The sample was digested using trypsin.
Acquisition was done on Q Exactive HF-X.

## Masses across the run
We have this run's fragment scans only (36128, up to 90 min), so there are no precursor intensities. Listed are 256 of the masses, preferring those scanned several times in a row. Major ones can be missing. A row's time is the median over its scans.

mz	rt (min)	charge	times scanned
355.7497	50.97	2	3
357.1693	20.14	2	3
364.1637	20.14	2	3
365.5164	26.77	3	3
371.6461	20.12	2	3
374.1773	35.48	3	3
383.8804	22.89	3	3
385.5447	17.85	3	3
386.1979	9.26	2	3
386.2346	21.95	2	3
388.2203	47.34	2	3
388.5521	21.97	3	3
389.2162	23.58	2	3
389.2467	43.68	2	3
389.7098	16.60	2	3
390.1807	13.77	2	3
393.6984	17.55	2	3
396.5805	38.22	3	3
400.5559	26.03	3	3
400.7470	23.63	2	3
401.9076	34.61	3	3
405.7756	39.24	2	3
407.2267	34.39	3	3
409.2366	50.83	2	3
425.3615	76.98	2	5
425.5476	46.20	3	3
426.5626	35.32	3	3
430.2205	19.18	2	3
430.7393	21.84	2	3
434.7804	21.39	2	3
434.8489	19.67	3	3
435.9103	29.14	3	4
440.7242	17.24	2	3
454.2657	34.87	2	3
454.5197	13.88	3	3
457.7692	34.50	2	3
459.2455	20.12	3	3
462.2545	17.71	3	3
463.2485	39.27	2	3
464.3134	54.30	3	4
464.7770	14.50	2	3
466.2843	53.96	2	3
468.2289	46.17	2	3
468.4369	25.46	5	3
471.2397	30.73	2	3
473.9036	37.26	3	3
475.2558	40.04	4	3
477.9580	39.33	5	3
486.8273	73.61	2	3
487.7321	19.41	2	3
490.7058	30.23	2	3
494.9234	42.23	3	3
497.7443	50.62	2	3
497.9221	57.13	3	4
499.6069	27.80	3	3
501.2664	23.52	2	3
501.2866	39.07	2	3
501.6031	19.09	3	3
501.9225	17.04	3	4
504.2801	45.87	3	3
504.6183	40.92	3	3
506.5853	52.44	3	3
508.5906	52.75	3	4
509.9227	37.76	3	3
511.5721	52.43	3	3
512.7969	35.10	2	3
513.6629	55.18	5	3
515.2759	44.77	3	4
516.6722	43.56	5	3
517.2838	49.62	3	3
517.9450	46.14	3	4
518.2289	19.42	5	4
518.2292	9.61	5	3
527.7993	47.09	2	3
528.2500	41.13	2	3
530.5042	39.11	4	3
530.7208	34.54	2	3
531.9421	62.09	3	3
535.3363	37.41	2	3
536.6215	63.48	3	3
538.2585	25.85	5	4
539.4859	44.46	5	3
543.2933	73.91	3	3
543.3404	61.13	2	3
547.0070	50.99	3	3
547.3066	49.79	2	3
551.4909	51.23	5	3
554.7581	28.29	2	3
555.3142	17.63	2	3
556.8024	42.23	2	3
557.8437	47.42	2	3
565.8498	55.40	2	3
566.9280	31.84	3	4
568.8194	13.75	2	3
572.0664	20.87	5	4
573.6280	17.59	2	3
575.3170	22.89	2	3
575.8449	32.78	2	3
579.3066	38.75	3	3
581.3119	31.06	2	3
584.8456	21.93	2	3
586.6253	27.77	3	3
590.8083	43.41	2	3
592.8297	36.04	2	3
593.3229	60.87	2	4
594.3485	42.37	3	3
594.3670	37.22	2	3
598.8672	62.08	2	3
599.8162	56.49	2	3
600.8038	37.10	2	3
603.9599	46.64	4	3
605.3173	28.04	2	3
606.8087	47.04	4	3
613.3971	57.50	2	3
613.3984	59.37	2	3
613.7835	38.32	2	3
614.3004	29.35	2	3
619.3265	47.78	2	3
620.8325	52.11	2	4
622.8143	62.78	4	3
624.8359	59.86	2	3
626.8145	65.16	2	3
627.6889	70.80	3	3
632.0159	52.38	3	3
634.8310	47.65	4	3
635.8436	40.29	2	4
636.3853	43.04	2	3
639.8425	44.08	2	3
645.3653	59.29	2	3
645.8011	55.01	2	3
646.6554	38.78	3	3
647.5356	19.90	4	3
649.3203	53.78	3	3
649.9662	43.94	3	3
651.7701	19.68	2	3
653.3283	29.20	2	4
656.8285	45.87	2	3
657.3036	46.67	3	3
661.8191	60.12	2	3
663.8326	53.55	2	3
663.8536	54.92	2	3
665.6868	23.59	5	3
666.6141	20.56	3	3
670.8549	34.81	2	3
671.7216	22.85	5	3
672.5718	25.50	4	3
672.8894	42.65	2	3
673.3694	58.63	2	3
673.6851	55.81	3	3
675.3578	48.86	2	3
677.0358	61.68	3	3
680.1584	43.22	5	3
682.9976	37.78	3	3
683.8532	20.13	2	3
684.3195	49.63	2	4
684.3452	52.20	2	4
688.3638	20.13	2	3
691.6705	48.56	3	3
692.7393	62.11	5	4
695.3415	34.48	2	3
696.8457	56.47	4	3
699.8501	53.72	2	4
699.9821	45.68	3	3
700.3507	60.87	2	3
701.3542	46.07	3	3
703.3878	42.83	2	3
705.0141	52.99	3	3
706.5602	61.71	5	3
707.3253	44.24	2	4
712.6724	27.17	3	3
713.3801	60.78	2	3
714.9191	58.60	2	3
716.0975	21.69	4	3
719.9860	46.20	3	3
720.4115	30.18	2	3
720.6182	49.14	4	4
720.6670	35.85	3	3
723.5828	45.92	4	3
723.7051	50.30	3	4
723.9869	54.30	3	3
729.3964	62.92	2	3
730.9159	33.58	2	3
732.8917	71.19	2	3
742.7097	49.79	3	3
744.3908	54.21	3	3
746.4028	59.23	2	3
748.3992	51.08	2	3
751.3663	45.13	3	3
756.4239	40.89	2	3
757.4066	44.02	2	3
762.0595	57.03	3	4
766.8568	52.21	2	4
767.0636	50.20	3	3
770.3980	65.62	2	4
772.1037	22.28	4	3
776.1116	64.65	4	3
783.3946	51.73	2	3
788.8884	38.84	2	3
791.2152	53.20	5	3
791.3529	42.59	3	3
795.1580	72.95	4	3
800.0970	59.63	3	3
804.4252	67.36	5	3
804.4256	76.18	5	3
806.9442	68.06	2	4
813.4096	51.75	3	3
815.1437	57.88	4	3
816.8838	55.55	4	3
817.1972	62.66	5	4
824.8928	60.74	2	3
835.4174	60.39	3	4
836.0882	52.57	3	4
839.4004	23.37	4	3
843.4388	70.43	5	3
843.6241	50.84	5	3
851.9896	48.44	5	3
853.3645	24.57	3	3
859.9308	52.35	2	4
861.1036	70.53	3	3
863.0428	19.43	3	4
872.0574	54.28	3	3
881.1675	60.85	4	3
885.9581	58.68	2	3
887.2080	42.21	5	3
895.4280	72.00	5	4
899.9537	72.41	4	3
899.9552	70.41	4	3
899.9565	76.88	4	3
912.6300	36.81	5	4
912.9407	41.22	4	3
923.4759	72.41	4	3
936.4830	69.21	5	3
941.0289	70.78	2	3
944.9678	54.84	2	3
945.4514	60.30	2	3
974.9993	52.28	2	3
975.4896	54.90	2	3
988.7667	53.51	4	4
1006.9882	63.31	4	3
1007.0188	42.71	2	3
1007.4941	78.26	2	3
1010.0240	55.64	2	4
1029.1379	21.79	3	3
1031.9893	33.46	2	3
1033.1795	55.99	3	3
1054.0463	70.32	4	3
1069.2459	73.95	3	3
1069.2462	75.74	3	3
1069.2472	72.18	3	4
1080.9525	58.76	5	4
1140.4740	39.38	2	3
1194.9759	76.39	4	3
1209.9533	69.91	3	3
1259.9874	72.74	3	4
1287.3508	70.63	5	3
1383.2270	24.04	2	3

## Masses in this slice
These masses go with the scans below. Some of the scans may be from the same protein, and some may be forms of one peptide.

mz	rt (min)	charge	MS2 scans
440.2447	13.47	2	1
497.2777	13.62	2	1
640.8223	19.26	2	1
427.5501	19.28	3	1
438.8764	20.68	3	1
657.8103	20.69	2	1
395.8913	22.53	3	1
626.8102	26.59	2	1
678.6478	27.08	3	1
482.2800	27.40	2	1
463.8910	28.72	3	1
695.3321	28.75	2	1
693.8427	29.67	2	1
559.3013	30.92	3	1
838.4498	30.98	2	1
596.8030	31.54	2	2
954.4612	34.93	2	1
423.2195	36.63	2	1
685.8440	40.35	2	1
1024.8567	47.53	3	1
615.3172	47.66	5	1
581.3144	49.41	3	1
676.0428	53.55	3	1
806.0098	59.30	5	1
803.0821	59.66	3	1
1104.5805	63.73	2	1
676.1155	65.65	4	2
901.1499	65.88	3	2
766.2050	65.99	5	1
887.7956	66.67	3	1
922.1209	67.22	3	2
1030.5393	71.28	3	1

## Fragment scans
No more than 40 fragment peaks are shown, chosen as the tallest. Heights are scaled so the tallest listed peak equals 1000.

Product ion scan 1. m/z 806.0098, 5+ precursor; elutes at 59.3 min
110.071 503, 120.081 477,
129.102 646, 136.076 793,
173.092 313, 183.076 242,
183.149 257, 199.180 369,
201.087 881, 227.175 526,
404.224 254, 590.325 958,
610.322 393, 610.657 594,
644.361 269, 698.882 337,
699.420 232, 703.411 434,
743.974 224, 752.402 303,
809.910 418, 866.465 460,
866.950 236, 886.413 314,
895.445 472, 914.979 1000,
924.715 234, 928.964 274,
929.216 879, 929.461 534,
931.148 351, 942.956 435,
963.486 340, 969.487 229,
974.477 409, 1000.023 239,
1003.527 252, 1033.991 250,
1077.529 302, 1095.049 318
Candidate peptides:
- EALPSWLHWDPQSHTLEGLPLDTDKGVHYISVSAAR	90%
Peaks accounted for: 404.224 y4, 590.325 y6, 703.411 y7, 866.465 y8, 1003.527 y9, 644.361 y12++, 752.402 y14++, 809.910 y15++, 914.979 y17++, 610.322 y17+++, 1000.023 y19++, 931.148 y26+++, 969.487 y27+++, 201.087 b2, 183.076 b2-H2O, 1033.991 b18-H2O++, 173.092 a2, 110.071 immonium H, 136.076 immonium Y, 610.657 y17+++ 13C

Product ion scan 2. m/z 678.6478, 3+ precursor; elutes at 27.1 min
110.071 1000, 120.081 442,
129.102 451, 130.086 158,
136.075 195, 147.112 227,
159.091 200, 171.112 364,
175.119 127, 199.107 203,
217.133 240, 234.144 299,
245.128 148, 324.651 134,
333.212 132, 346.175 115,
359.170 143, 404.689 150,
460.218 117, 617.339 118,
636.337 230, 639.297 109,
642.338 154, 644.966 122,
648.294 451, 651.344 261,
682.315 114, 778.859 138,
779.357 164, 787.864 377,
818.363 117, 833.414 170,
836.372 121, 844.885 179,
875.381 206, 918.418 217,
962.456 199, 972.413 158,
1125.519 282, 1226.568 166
Candidate peptides:
- TPFNPNHTYESEFHVSK	99%
Peaks accounted for: 147.112 y1, 234.144 y2, 333.212 y3, 617.339 y5, 833.414 y7, 962.456 y8, 1125.519 y9, 1226.568 y10, 682.315 y11++, 787.864 y13++, 844.885 y14++, 918.418 y15++, 644.966 y16+++, 199.107 b2, 346.175 b3, 460.218 b4, 404.689 b7++, 129.102 y1-H2O, 130.086 y1-NH3, 778.859 y13-H2O++, 779.357 y13-NH3++, 836.372 y14-NH3++, 171.112 a2, 217.133 int PF-CO, 245.128 int PF, 359.170 int PFN, 110.071 immonium H, 120.081 immonium F, 136.075 immonium Y

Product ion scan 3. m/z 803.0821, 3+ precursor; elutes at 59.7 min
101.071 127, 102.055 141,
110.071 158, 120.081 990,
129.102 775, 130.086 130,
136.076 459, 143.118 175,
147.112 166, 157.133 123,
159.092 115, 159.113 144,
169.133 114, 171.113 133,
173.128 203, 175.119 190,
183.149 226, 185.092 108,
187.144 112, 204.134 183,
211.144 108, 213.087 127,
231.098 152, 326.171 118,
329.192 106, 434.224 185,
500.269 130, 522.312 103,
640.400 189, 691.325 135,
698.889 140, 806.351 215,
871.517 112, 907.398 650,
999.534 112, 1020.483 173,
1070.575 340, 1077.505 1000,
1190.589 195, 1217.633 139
Candidate peptides:
- ALKDLVTEEAFLGITDQETEGK	99%
Peaks accounted for: 147.112 y1, 204.134 y2, 434.224 y4, 691.325 y6, 806.351 y7, 907.398 y8, 1020.483 y9, 1077.505 y10, 1190.589 y11, 640.400 b6, 999.534 b9, 500.269 b9++, 1070.575 b10, 1217.633 b11, 129.102 y1-H2O, 130.086 y1-NH3, 157.133 a2, 143.118 int LG-CO, 171.113 int LG, 213.087 int TE-H2O, 231.098 int TE, 101.071 immonium Q, 102.055 immonium E, 120.081 immonium F

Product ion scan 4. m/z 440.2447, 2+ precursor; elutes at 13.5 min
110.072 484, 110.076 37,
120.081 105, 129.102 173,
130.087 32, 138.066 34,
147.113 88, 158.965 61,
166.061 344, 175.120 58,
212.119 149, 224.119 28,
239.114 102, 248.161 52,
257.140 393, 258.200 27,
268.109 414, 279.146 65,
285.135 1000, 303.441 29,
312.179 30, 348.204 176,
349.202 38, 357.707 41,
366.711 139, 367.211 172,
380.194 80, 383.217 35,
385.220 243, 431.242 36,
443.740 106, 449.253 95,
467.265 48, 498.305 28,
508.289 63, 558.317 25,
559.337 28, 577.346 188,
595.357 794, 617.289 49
Candidate peptides:
- FHPIHTK	99%
Peaks accounted for: 147.113 y1, 248.161 y2, 385.220 y3, 498.305 y4, 595.357 y5, 366.711 y6++, 285.135 b2, 129.102 y1-H2O, 130.087 y1-NH3, 367.211 y3-H2O, 577.346 y5-H2O, 357.707 y6-H2O++, 257.140 a2, 431.242 precursor-H2O++, 239.114 int HT, 348.204 int HPI, 449.253 int PIHT, 110.072 immonium H, 120.081 immonium F

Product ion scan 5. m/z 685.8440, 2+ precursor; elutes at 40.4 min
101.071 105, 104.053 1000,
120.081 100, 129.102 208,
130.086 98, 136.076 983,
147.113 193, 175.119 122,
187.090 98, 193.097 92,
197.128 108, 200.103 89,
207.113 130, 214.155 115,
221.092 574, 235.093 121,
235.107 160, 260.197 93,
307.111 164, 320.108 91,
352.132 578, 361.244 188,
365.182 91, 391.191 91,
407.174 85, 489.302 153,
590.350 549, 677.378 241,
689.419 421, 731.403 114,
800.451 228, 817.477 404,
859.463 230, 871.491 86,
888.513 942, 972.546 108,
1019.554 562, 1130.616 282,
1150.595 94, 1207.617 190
Candidate peptides:
- YGMMAQVTQTLK	99%
Peaks accounted for: 147.113 y1, 260.197 y2, 361.244 y3, 489.302 y4, 590.350 y5, 689.419 y6, 817.477 y7, 888.513 y8, 1019.554 y9, 1150.595 y10, 1207.617 y11, 221.092 b2, 352.132 b3, 129.102 y1-H2O, 130.086 y1-NH3, 800.451 y7-NH3, 871.491 y8-NH3, 193.097 a2, 200.103 int AQ, 320.108 int GMM, 101.071 immonium Q, 104.053 immonium M, 136.076 immonium Y
Looks chimeric with: QLGTIQQVISER (2+), giving 175.119 y1, 391.191 y3, 731.403 y6, 859.463 y7, 972.546 y8, 1130.616 y10

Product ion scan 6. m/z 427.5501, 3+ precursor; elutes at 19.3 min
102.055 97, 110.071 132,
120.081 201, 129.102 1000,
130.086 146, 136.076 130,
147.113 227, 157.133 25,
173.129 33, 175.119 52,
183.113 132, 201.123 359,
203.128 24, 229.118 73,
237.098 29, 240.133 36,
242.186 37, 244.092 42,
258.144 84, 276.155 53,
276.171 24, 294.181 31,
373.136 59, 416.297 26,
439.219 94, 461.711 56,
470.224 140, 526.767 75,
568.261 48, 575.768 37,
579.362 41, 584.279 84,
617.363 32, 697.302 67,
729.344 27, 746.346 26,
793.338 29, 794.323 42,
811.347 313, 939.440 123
Candidate peptides:
- LDLKNEEYEK	99%
Peaks accounted for: 147.113 y1, 276.155 y2, 439.219 y3, 568.261 y4, 697.302 y5, 811.347 y6, 939.440 y7, 470.224 y7++, 526.767 y8++, 584.279 y9++, 229.118 b2, 129.102 y1-H2O, 130.086 y1-NH3, 258.144 y2-H2O, 793.338 y6-H2O, 794.323 y6-NH3, 461.711 y7-NH3++, 575.768 y9-NH3++, 201.123 a2, 242.186 int LK, 244.092 int NE, 373.136 int NEE, 102.055 immonium E, 136.076 immonium Y

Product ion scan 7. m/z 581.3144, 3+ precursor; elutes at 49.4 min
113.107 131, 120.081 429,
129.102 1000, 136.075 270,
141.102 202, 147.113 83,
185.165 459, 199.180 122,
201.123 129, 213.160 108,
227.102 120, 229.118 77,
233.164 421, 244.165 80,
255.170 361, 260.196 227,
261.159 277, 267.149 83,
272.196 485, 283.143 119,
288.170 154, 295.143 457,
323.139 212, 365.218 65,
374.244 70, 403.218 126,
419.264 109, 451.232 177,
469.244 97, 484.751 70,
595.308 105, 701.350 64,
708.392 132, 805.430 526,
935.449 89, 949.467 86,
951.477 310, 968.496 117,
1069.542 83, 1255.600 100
Candidate peptides:
- IFIIDATYPEHIGPR	99%
Peaks accounted for: 805.430 y7, 403.218 y7++, 968.496 y8, 484.751 y8++, 1069.542 y9, 1255.600 y11, 261.159 b2, 374.244 b3, 951.477 y8-NH3, 233.164 a2, 120.081 immonium F, 136.075 immonium Y

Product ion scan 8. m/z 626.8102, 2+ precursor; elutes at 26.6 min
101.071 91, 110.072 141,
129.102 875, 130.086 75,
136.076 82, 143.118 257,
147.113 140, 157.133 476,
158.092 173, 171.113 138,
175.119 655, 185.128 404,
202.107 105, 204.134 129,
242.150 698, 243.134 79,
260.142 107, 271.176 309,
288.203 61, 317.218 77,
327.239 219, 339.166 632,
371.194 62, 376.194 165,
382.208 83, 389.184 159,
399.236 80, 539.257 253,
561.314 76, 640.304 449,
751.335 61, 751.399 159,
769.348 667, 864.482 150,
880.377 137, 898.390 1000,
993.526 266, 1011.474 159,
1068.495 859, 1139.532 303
Candidate peptides:
- LAGLEETYSNR	99%
Peaks accounted for: 175.119 y1, 376.194 y3, 539.257 y4, 640.304 y5, 769.348 y6, 898.390 y7, 1011.474 y8, 1068.495 y9, 1139.532 y10, 185.128 b2, 242.150 b3, 158.092 y1-NH3, 751.335 y6-H2O, 880.377 y7-H2O, 157.133 a2, 143.118 int GL-CO, 171.113 int GL, 243.134 int LE, 371.194 int AGLE, 136.076 immonium Y
Looks chimeric with: MKEIAEAYLGK (2+), giving 147.113 y1, 204.134 y2, 260.142 b2, 317.218 y3, 389.184 b3, 751.399 y7, 864.482 y8, 993.526 y9

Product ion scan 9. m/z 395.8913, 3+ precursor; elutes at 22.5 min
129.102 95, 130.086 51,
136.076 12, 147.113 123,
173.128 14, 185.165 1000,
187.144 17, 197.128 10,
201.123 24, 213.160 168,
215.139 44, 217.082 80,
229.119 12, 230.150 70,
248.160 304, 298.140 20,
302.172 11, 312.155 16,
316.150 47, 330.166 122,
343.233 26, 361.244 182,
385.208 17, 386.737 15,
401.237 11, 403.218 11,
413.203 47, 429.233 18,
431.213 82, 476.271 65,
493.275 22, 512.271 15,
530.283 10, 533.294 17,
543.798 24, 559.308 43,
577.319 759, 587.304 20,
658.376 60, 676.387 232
Candidate peptides:
- VTLSEDRLPR	90%
Peaks accounted for: 493.275 y8++, 543.798 y9++, 201.123 b2, 401.237 b4, 530.283 b5, 512.271 b5-H2O, 173.128 a2

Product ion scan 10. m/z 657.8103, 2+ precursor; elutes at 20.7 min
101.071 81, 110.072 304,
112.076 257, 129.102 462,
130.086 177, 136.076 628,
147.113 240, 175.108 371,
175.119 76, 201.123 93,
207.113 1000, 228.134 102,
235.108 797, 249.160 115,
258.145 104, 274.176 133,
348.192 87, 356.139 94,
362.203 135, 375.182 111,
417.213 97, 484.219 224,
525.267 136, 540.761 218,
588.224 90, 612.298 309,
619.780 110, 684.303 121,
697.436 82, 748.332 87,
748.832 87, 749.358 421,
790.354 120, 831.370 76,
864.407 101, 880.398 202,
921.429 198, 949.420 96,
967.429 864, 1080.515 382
Candidate peptides:
- AYISMHSYSQK	99%
Peaks accounted for: 147.113 y1, 362.203 y3, 525.267 y4, 612.298 y5, 749.358 y6, 375.182 y6++, 880.398 y7, 967.429 y8, 484.219 y8++, 1080.515 y9, 540.761 y9++, 235.108 b2, 348.192 b3, 790.354 b7, 129.102 y1-H2O, 130.086 y1-NH3, 258.145 y2-NH3, 949.420 y8-H2O, 417.213 b4-H2O, 207.113 a2, 201.123 int IS, 356.139 int SMH, 101.071 immonium Q, 110.072 immonium H, 136.076 immonium Y

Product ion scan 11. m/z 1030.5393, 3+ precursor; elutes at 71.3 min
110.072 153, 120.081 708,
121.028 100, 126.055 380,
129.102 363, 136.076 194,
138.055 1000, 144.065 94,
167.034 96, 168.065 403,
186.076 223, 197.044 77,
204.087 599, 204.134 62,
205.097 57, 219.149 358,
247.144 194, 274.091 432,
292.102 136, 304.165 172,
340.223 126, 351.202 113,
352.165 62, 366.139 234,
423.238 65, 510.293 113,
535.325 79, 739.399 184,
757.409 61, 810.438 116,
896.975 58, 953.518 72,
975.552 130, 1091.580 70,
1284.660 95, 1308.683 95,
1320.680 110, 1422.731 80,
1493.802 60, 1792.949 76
Candidate peptides:
- VFGFASADLFEIGLEGKGFEPTLEALFGK	90%
Peaks accounted for: 204.134 y2, 351.202 y3, 535.325 y5, 975.552 y9, 1308.683 y12, 1493.802 y14, 1792.949 y17, 896.975 y17++, 953.518 y18++, 1091.580 y20++, 1284.660 y24++, 247.144 b2, 304.165 b3, 129.102 y1-H2O, 219.149 a2, 352.165 int FGF, 120.081 immonium F

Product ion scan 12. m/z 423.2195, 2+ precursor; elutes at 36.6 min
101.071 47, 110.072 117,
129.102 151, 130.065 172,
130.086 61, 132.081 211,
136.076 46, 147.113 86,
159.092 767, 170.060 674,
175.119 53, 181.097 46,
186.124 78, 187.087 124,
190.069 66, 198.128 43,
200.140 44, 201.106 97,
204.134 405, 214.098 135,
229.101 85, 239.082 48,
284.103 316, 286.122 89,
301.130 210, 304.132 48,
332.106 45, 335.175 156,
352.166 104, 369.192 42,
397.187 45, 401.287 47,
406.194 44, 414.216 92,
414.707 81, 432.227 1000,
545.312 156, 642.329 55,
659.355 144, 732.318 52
Candidate peptides:
- WNIPMGK	99%
Peaks accounted for: 147.113 y1, 204.134 y2, 335.175 y3, 432.227 y4, 545.312 y5, 659.355 y6, 301.130 b2, 414.216 b3, 129.102 y1-H2O, 130.086 y1-NH3, 186.124 y2-H2O, 642.329 y6-NH3, 284.103 b2-NH3, 397.187 b3-NH3, 414.707 precursor-NH3++, 201.106 int PM-CO, 229.101 int PM, 286.122 int PMG, 159.092 immonium W

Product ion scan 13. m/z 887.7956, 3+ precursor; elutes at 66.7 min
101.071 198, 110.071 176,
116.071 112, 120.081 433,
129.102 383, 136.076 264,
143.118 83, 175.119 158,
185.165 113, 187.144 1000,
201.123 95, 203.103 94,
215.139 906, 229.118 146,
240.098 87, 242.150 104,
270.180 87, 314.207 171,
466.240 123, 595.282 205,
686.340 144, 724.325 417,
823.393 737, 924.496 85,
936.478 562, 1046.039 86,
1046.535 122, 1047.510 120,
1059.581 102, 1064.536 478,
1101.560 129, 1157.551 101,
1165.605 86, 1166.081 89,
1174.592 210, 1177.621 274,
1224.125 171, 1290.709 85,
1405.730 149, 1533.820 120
Candidate peptides:
- TLVEQQDNSIKDLLQIVEEQYR	99%
Peaks accounted for: 175.119 y1, 466.240 y3, 595.282 y4, 724.325 y5, 823.393 y6, 936.478 y7, 1064.536 y8, 1177.621 y9, 1290.709 y10, 1405.730 y11, 1533.820 y12, 924.496 y15++, 1046.039 y17++, 1174.592 y19++, 1224.125 y20++, 215.139 b2, 314.207 b3, 686.340 b12++, 1046.535 y8-H2O, 1047.510 y8-NH3, 1101.560 y18-NH3++, 1166.081 y19-NH3++, 187.144 a2, 201.123 int SI, 229.118 int VE, 242.150 int LQ, 101.071 immonium Q, 136.076 immonium Y

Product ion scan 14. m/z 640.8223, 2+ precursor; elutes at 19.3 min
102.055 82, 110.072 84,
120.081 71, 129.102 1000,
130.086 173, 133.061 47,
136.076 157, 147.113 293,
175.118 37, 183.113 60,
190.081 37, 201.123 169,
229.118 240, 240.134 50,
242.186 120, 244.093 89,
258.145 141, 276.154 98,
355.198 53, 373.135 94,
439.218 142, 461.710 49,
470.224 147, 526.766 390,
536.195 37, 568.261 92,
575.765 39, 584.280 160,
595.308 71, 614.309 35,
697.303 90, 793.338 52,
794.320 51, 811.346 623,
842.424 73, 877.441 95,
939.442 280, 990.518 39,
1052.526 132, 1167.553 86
Same neutral mass as scan 6, at another charge and at about the same time. The peaks in common include that scan's y3, y4, y5, y6, y7, y7++, y8++ and y9++.
Candidate peptides:
- LDLKNEEYEK	99%
Peaks accounted for: 147.113 y1, 276.154 y2, 439.218 y3, 568.261 y4, 697.303 y5, 811.346 y6, 939.442 y7, 470.224 y7++, 1052.526 y8, 526.766 y8++, 1167.553 y9, 584.280 y9++, 229.118 b2, 842.424 b7, 129.102 y1-H2O, 130.086 y1-NH3, 258.145 y2-H2O, 793.338 y6-H2O, 794.320 y6-NH3, 461.710 y7-NH3++, 575.765 y9-NH3++, 201.123 a2, 242.186 int LK, 244.093 int NE, 373.135 int NEE, 536.195 int NEEY, 102.055 immonium E, 136.076 immonium Y

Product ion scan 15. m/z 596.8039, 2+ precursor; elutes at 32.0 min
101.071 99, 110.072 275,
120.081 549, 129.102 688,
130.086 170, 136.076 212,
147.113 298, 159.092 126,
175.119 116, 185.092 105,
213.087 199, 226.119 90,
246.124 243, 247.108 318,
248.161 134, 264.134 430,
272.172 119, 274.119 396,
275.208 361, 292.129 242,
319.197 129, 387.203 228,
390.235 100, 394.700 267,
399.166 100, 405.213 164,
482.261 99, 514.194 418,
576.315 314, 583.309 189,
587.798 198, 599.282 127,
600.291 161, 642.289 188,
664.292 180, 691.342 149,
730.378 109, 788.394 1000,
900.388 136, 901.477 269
Candidate peptides:
- QYLPDWDKK	99%
Peaks accounted for: 147.113 y1, 275.208 y2, 390.235 y3, 576.315 y4, 691.342 y5, 788.394 y6, 394.700 y6++, 901.477 y7, 292.129 b2, 405.213 b3, 129.102 y1-H2O, 130.086 y1-NH3, 274.119 b2-H2O, 387.203 b3-H2O, 599.282 b5-H2O, 900.388 b7-H2O, 101.071 a1, 264.134 a2, 587.798 precursor-H2O++, 185.092 int PD-CO, 213.087 int PD, 399.166 int PDW, 514.194 int PDWD, 642.289 int PDWDK, 136.076 immonium Y, 159.092 immonium W

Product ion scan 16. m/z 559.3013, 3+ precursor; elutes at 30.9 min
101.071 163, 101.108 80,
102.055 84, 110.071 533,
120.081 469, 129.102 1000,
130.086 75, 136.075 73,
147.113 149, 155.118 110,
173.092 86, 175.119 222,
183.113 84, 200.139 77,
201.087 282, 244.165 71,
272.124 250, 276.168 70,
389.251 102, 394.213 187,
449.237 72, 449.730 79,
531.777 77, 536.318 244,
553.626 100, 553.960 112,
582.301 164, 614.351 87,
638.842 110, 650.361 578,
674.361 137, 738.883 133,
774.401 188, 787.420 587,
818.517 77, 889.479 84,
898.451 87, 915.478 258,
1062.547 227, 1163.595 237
Candidate peptides:
- KEAALHVHKDFQPR	80%
- KAEALHVHKDFQPR	5%
Two adjacent residues could be the other way round.
Peaks accounted for under the best match: 175.119 y1, 1163.595 y9, 582.301 y9++, 674.361 y11++, 774.401 y13++, 650.361 b6, 638.842 b11++, 101.108 a1, 553.626 precursor-NH3+++, 272.124 int EAA, 101.071 immonium Q, 102.055 immonium E, 110.071 immonium H, 120.081 immonium F, 553.960 precursor-NH3+++ 13C

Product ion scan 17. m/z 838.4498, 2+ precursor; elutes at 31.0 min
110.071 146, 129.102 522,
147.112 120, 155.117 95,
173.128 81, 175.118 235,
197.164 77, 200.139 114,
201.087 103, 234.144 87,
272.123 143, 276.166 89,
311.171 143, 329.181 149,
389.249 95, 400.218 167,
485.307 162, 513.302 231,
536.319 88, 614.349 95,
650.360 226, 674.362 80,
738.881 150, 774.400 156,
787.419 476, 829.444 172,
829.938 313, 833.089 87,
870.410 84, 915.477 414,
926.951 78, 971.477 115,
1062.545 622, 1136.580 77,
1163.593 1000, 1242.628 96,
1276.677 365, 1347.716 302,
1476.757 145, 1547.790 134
Candidate peptides:
- KEAALHVHKDFQPR	55%
- KAEALHVHKDFQPR	35%
Two adjacent residues could be the other way round.
Peaks accounted for under the best match: 175.118 y1, 1163.593 y9, 1347.716 y11, 674.362 y11++, 1547.790 y13, 774.400 y13++, 329.181 b3, 400.218 b4, 513.302 b5, 650.360 b6, 1276.677 b11, 311.171 b3-H2O, 485.307 a5, 829.444 precursor-H2O++, 829.938 precursor-NH3++, 201.087 int EA, 272.123 int EAA, 110.071 immonium H

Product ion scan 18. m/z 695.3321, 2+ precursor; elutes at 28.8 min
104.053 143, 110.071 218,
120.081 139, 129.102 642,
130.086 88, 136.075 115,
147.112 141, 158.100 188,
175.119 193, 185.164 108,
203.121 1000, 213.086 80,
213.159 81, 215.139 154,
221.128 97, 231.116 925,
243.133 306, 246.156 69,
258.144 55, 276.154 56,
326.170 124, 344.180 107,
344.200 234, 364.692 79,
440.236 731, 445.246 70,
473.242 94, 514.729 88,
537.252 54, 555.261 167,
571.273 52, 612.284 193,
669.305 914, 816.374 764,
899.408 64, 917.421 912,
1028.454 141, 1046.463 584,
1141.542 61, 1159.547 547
Candidate peptides:
- MVLETFGGDGHAR	99%
Peaks accounted for: 175.119 y1, 246.156 y2, 440.236 y4, 555.261 y5, 612.284 y6, 669.305 y7, 816.374 y8, 917.421 y9, 1046.463 y10, 1159.547 y11, 231.116 b2, 344.200 b3, 473.242 b4, 537.252 y5-H2O, 899.408 y9-H2O, 1028.454 y10-H2O, 514.729 y10-H2O++, 1141.542 y11-H2O, 571.273 y11-H2O++, 203.121 a2, 445.246 a4, 185.164 int VL-CO, 213.159 int VL, 215.139 int LE-CO, 243.133 int LE, 326.170 int LET-H2O, 344.180 int LET, 104.053 immonium M, 110.071 immonium H, 120.081 immonium F

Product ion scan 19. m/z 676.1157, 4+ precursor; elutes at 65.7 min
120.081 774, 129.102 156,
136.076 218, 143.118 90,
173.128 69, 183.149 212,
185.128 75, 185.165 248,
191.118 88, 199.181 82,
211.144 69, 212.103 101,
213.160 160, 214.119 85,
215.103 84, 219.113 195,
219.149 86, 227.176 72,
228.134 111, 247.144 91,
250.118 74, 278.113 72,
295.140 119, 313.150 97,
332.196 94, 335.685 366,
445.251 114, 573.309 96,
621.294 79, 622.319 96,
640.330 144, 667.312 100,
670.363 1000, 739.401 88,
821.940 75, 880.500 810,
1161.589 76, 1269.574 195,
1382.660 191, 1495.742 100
Candidate peptides:
- VDFSLSSDRDFILLNVPIPQAQAR	90%
Peaks accounted for: 445.251 y4, 573.309 y5, 670.363 y6, 335.685 y6++, 880.500 y8, 215.103 b2, 1269.574 b11, 1382.660 b12, 1495.742 b13, 183.149 int PI-CO, 199.181 int IL-CO, 211.144 int PI, 214.119 int NV, 227.176 int IL, 228.134 int LN, 120.081 immonium F

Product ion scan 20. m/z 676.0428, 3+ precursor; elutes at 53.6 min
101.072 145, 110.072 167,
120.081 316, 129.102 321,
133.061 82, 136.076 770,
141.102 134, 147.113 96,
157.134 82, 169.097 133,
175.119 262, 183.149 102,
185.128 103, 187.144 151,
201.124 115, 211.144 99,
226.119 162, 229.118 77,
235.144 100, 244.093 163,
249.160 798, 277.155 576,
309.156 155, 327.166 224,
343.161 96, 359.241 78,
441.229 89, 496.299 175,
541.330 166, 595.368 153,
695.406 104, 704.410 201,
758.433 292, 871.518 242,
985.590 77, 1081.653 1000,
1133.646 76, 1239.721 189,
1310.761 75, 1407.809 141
Candidate peptides:
- LYVDQPAGTPLLYVHALR	99%
Peaks accounted for: 175.119 y1, 359.241 y3, 496.299 y4, 595.368 y5, 758.433 y6, 871.518 y7, 1081.653 y9, 541.330 y9++, 1239.721 y11, 1310.761 y12, 1407.809 y13, 704.410 y13++, 277.155 b2, 695.406 y13-H2O++, 249.160 a2, 141.102 int PA-CO, 157.134 int AL-CO, 169.097 int PA, 183.149 int PL-CO, 185.128 int AL, 211.144 int PL, 226.119 int QP, 244.093 int DQ, 327.166 int PAGT, 343.161 int VDQ, 101.072 immonium Q, 110.072 immonium H, 136.076 immonium Y

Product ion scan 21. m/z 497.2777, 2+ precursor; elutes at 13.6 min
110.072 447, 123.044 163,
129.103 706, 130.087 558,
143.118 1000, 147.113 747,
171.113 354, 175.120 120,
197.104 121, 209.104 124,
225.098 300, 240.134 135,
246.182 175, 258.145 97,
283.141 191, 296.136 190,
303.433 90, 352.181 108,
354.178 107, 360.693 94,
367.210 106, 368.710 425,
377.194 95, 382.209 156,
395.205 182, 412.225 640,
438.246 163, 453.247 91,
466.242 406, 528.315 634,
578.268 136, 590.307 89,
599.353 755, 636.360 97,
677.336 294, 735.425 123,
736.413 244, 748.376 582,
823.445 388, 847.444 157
Candidate peptides:
- GISHAPNAVK	99%
Peaks accounted for: 147.113 y1, 246.182 y2, 528.315 y5, 599.353 y6, 736.413 y7, 368.710 y7++, 823.445 y8, 412.225 y8++, 171.113 b2, 258.145 b3, 395.205 b4, 466.242 b5, 677.336 b7, 748.376 b8, 847.444 b9, 129.103 y1-H2O, 130.087 y1-NH3, 240.134 b3-H2O, 377.194 b4-H2O, 143.118 a2, 367.210 a4, 438.246 a5, 197.104 int SH-CO, 209.104 int HA, 225.098 int SH, 283.141 int APN, 296.136 int SHA, 354.178 int APNA, 382.209 int PNAV, 110.072 immonium H

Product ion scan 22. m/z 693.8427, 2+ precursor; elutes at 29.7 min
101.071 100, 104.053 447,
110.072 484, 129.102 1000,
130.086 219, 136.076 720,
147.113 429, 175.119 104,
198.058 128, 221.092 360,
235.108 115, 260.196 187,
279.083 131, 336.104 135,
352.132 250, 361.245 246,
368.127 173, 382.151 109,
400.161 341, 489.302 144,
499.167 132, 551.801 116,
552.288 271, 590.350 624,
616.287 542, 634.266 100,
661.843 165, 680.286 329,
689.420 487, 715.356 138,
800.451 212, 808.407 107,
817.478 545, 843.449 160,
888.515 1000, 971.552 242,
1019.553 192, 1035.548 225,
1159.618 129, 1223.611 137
Against scan 5, this peptide measures about 16.00 Da heavier. Recurring here: scan 5's y1, y2, y3, y4, y5, y6, y7 and y8. Shifted by that mass: scan 5's y9 to 1035.548, y11 to 1223.611.
Candidate peptides:
- YGMM[+15.9949]AQVTQTLK	60%
- YGM[+15.9949]MAQVTQTLK	40%
The site of the modification is ambiguous.
Peaks accounted for under the best match: 147.113 y1, 260.196 y2, 361.245 y3, 489.302 y4, 590.350 y5, 689.420 y6, 817.478 y7, 888.515 y8, 1035.548 y9, 1223.611 y11, 221.092 b2, 352.132 b3, 499.167 b4, 129.102 y1-H2O, 130.086 y1-NH3, 800.451 y7-NH3, 971.552 y9-CH4SO, 1159.618 y11-CH4SO, 634.266 b6-CH4SO, 661.843 precursor-CH4SO++, 279.083 int MM[+15.9949], 336.104 int GMM[+15.9949], 101.071 immonium Q, 104.053 immonium M, 136.076 immonium Y

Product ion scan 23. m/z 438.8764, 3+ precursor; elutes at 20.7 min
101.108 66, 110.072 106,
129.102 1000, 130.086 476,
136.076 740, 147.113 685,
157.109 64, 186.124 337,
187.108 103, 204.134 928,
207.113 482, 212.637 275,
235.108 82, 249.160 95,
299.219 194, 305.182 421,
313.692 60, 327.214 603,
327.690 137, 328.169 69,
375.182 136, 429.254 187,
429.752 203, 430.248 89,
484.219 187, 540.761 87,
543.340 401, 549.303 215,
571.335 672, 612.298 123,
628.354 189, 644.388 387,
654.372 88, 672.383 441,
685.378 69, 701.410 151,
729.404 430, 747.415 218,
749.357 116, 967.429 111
Same neutral mass as scan 10, at another charge and at about the same time. The peaks in common include scan 10's b2, y1, y5, y6, y6++, y8, y8++ and y9++.
Candidate peptides:
- AYISMHSYSQK	99%
Peaks accounted for: 147.113 y1, 612.298 y5, 749.357 y6, 375.182 y6++, 967.429 y8, 484.219 y8++, 540.761 y9++, 235.108 b2, 129.102 y1-H2O, 130.086 y1-NH3, 207.113 a2, 101.108 immonium K, 110.072 immonium H, 136.076 immonium Y
Looks chimeric with: RGIPFTGK (2+), giving 204.134 y2, 305.182 y3, 327.214 b3, 549.303 y5, 571.335 b5, 672.383 b6, 729.404 b7

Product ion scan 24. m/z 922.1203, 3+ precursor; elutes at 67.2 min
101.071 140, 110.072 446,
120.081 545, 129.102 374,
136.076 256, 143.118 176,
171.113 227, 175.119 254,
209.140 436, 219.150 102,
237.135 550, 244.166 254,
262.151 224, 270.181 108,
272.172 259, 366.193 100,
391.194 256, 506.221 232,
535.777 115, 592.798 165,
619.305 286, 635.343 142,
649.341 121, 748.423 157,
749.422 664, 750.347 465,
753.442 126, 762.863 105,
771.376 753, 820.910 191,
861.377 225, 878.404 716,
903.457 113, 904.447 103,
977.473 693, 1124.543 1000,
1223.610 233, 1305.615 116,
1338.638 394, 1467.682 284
Candidate peptides:
- HVFKLQGMENLEDVFVQMLDESR	99%
Peaks accounted for: 175.119 y1, 262.151 y2, 391.194 y3, 506.221 y4, 619.305 y5, 750.347 y6, 878.404 y7, 977.473 y8, 1124.543 y9, 1223.610 y10, 1338.638 y11, 1467.682 y12, 237.135 b2, 753.442 b6, 535.777 b9++, 592.798 b10++, 649.341 b11++, 771.376 b13++, 820.910 b14++, 861.377 y7-NH3, 366.193 b3-H2O, 762.863 b13-NH3++, 209.140 a2, 101.071 immonium Q, 110.072 immonium H, 120.081 immonium F

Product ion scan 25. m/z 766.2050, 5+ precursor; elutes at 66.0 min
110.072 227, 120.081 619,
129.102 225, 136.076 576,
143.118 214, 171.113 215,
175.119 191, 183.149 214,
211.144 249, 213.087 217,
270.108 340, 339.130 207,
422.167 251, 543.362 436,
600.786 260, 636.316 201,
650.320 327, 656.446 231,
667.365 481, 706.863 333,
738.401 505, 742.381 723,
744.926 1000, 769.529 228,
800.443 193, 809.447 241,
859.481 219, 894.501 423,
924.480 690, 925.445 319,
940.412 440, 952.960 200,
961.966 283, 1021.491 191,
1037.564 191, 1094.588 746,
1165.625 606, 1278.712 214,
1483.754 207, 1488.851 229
Candidate peptides:
- HSVQDGKEYGVVLAPDGSTVAVEPLLAGLWAGLQGHR	90%
Peaks accounted for: 175.119 y1, 667.365 y6, 738.401 y7, 924.480 y8, 1037.564 y9, 1094.588 y10, 1165.625 y11, 1278.712 y12, 1488.851 y14, 744.926 y14++, 809.447 y15++, 894.501 y17++, 600.786 b11++, 650.320 b12++, 706.863 b13++, 1483.754 b14, 742.381 b14++, 800.443 y15-H2O++, 961.966 b19-H2O++, 143.118 int VA-CO, 171.113 int VA, 183.149 int PL-CO, 211.144 int PL, 213.087 int PD, 270.108 int PDG, 110.072 immonium H, 136.076 immonium Y

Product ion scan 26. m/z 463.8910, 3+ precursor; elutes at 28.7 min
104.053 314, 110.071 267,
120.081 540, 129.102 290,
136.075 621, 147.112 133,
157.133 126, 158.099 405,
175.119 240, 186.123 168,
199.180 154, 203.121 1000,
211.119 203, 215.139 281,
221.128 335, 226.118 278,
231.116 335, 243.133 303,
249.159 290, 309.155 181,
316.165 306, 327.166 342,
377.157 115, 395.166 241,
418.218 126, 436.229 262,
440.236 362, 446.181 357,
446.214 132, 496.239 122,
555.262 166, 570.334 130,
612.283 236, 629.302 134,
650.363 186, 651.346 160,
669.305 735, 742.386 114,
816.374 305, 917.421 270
Same neutral mass as scan 18, in a different charge state and at about the same time. Recurring here: that scan's b2, y1, y4, y5, y6, y7, y8 and y9.
Candidate peptides:
- MVLETFGGDGHAR	99%
Peaks accounted for: 175.119 y1, 440.236 y4, 555.262 y5, 612.283 y6, 669.305 y7, 816.374 y8, 917.421 y9, 231.116 b2, 203.121 a2, 215.139 int LE-CO, 243.133 int LE, 104.053 immonium M, 110.071 immonium H, 120.081 immonium F

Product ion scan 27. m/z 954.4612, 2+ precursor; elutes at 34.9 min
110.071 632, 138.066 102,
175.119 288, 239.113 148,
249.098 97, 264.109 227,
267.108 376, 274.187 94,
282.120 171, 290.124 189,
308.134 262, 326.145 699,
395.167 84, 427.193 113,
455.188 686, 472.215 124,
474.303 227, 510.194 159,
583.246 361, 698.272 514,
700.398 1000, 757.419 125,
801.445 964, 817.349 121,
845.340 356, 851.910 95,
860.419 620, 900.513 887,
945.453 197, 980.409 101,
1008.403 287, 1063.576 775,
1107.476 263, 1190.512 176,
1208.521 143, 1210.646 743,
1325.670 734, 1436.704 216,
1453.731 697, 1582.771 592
Candidate peptides:
- STHEQDFYVTPETVVR	99%
Peaks accounted for: 175.119 y1, 274.187 y2, 474.303 y4, 700.398 y6, 801.445 y7, 900.513 y8, 1063.576 y9, 1210.646 y10, 1325.670 y11, 1453.731 y12, 1582.771 y13, 860.419 y14++, 326.145 b3, 455.188 b4, 583.246 b5, 698.272 b6, 845.340 b7, 1008.403 b8, 1107.476 b9, 1208.521 b10, 1436.704 y12-NH3, 851.910 y14-NH3++, 308.134 b3-H2O, 1190.512 b10-H2O, 427.193 a4, 817.349 a7, 980.409 a8, 945.453 precursor-H2O++, 239.113 int TH, 249.098 int HE-H2O, 267.108 int HE, 395.167 int HEQ, 510.194 int HEQD, 110.071 immonium H

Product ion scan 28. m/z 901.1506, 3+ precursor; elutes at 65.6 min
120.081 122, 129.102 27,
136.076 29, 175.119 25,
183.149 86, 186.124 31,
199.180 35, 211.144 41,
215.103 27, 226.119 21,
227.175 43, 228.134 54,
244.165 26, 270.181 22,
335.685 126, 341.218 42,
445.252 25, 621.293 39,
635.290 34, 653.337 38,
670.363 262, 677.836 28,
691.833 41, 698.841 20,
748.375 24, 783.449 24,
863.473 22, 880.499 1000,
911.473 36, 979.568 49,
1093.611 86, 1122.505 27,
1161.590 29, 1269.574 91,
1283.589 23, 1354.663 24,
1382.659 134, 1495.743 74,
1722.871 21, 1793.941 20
Same neutral mass as scan 19, in a different charge state and at about the same time. The peaks in common include scan 19's b2, b11, b12, b13, y4, y6, y6++ and y8.
Candidate peptides:
- VDFSLSSDRDFILLNVPIPQAQAR	99%
Peaks accounted for: 175.119 y1, 445.252 y4, 670.363 y6, 335.685 y6++, 783.449 y7, 880.499 y8, 979.568 y9, 1093.611 y10, 215.103 b2, 1122.505 b10, 1269.574 b11, 635.290 b11++, 1382.659 b12, 691.833 b12++, 1495.743 b13, 748.375 b13++, 1722.871 b15, 911.473 b16++, 653.337 y6-NH3, 863.473 y8-NH3, 1354.663 a12, 183.149 int PI-CO, 199.180 int IL-CO, 211.144 int PI, 226.119 int PQ, 227.175 int IL, 228.134 int LN, 341.218 int LLN, 120.081 immonium F

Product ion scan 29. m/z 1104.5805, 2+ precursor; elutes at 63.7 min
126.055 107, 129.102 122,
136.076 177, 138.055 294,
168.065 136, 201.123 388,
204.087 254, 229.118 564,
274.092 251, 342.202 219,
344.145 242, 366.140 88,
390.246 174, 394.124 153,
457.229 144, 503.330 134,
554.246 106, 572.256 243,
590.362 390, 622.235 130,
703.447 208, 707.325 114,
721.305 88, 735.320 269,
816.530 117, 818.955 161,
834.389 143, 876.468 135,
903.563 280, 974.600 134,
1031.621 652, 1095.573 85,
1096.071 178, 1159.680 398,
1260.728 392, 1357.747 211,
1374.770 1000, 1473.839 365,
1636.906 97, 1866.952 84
Candidate peptides:
- DLLDDYVNTQGASLLSLSRK	99%
Peaks accounted for: 390.246 y3, 503.330 y4, 590.362 y5, 703.447 y6, 816.530 y7, 903.563 y8, 974.600 y9, 1031.621 y10, 1159.680 y11, 1260.728 y12, 1374.770 y13, 1473.839 y14, 1636.906 y15, 818.955 y15++, 876.468 y16++, 1866.952 y17, 229.118 b2, 342.202 b3, 457.229 b4, 572.256 b5, 735.320 b6, 834.389 b7, 129.102 y1-H2O, 1357.747 y13-NH3, 554.246 b5-H2O, 201.123 a2, 707.325 a6, 1095.573 precursor-H2O++, 1096.071 precursor-NH3++, 344.145 int LDD, 394.124 int DDY, 136.076 immonium Y

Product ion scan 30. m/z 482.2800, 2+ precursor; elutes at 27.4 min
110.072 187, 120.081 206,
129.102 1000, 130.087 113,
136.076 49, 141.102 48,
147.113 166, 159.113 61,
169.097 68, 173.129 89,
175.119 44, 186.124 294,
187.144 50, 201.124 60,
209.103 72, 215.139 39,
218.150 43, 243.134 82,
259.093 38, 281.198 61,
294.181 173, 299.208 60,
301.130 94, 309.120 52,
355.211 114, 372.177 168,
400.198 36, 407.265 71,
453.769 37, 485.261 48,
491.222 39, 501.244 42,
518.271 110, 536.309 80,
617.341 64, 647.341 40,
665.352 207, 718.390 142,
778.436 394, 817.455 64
Candidate peptides:
- GKIEELFK	99%
Peaks accounted for: 147.113 y1, 294.181 y2, 407.265 y3, 536.309 y4, 665.352 y5, 778.436 y6, 453.769 y7++, 186.124 b2, 299.208 b3, 129.102 y1-H2O, 130.087 y1-NH3, 647.341 y5-H2O, 169.097 b2-NH3, 281.198 b3-H2O, 215.139 int IE-CO, 243.134 int IE, 259.093 int EE, 372.177 int IEE, 485.261 int IEEL, 120.081 immonium F

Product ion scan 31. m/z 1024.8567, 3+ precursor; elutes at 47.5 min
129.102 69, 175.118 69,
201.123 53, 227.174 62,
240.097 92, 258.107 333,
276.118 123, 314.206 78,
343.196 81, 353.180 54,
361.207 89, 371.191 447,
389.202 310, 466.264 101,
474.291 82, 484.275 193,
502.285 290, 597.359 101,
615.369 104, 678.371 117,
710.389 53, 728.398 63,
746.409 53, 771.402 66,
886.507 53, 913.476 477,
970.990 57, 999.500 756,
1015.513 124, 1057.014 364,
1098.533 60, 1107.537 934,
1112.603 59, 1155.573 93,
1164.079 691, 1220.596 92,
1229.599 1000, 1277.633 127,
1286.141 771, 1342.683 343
Candidate peptides:
- STSIIIMLTDGDANVGESRPEKIQENVR	99%
Peaks accounted for: 175.118 y1, 886.507 y7, 1112.603 y9, 678.371 y11++, 771.402 y13++, 913.476 y16++, 970.990 y17++, 999.500 y18++, 1057.014 y19++, 1107.537 y20++, 1164.079 y21++, 1229.599 y22++, 1286.141 y23++, 1342.683 y24++, 276.118 b3, 389.202 b4, 502.285 b5, 615.369 b6, 746.409 b7, 1098.533 y20-H2O++, 1155.573 y21-NH3++, 1220.596 y22-H2O++, 1277.633 y23-NH3++, 258.107 b3-H2O, 371.191 b4-H2O, 484.275 b5-H2O, 597.359 b6-H2O, 728.398 b7-H2O, 361.207 a4, 474.291 a5, 201.123 int SI, 227.174 int II, 314.206 int SII

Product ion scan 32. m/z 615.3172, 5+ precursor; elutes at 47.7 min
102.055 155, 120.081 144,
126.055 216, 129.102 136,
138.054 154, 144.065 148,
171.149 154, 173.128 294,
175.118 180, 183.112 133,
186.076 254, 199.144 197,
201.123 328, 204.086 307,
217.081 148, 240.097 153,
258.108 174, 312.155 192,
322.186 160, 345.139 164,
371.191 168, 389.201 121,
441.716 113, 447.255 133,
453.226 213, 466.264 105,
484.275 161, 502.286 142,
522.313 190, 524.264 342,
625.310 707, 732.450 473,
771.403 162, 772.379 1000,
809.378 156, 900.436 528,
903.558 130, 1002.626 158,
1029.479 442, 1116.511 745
The same neutral mass as scan 31, at another charge and at about the same time. Recurring here: scan 31's b4, b5, y1 and y13++.
Candidate peptides:
- STSIIIMLTDGDANVGESRPEKIQENVR	60%
Peaks accounted for: 175.118 y1, 771.403 y13++, 389.201 b4, 502.286 b5, 772.379 b22+++, 258.108 b3-H2O, 371.191 b4-H2O, 484.275 b5-H2O, 102.055 immonium E

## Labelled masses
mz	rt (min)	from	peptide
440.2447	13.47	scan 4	FHPIHTK
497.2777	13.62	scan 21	GISHAPNAVK
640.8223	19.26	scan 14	LDLKNEEYEK
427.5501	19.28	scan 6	LDLKNEEYEK
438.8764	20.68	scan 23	AYISMHSYSQK
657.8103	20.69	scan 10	AYISMHSYSQK
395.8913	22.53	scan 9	VTLSEDRLPR
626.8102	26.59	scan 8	LAGLEETYSNR
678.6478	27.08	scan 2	TPFNPNHTYESEFHVSK
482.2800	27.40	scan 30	GKIEELFK
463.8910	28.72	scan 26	MVLETFGGDGHAR
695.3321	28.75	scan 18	MVLETFGGDGHAR
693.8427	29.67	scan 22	YGMM[+15.9949]AQVTQTLK (site uncertain)
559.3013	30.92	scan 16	KEAALHVHKDFQPR (uncertain)
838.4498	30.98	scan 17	KEAALHVHKDFQPR (uncertain)
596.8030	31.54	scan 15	QYLPDWDKK
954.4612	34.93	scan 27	STHEQDFYVTPETVVR
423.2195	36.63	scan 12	WNIPMGK
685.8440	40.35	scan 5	YGMMAQVTQTLK
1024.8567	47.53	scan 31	STSIIIMLTDGDANVGESRPEKIQENVR
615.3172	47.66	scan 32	STSIIIMLTDGDANVGESRPEKIQENVR (uncertain)
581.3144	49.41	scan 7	IFIIDATYPEHIGPR
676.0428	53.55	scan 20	LYVDQPAGTPLLYVHALR
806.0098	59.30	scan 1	EALPSWLHWDPQSHTLEGLPLDTDKGVHYISVSAAR
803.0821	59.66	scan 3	ALKDLVTEEAFLGITDQETEGK
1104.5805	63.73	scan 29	DLLDDYVNTQGASLLSLSRK
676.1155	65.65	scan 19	VDFSLSSDRDFILLNVPIPQAQAR
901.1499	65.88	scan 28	VDFSLSSDRDFILLNVPIPQAQAR
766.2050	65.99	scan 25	HSVQDGKEYGVVLAPDGSTVAVEPLLAGLWAGLQGHR
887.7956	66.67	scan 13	TLVEQQDNSIKDLLQIVEEQYR
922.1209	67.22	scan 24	HVFKLQGMENLEDVFVQMLDESR
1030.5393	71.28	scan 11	VFGFASADLFEIGLEGKGFEPTLEALFGK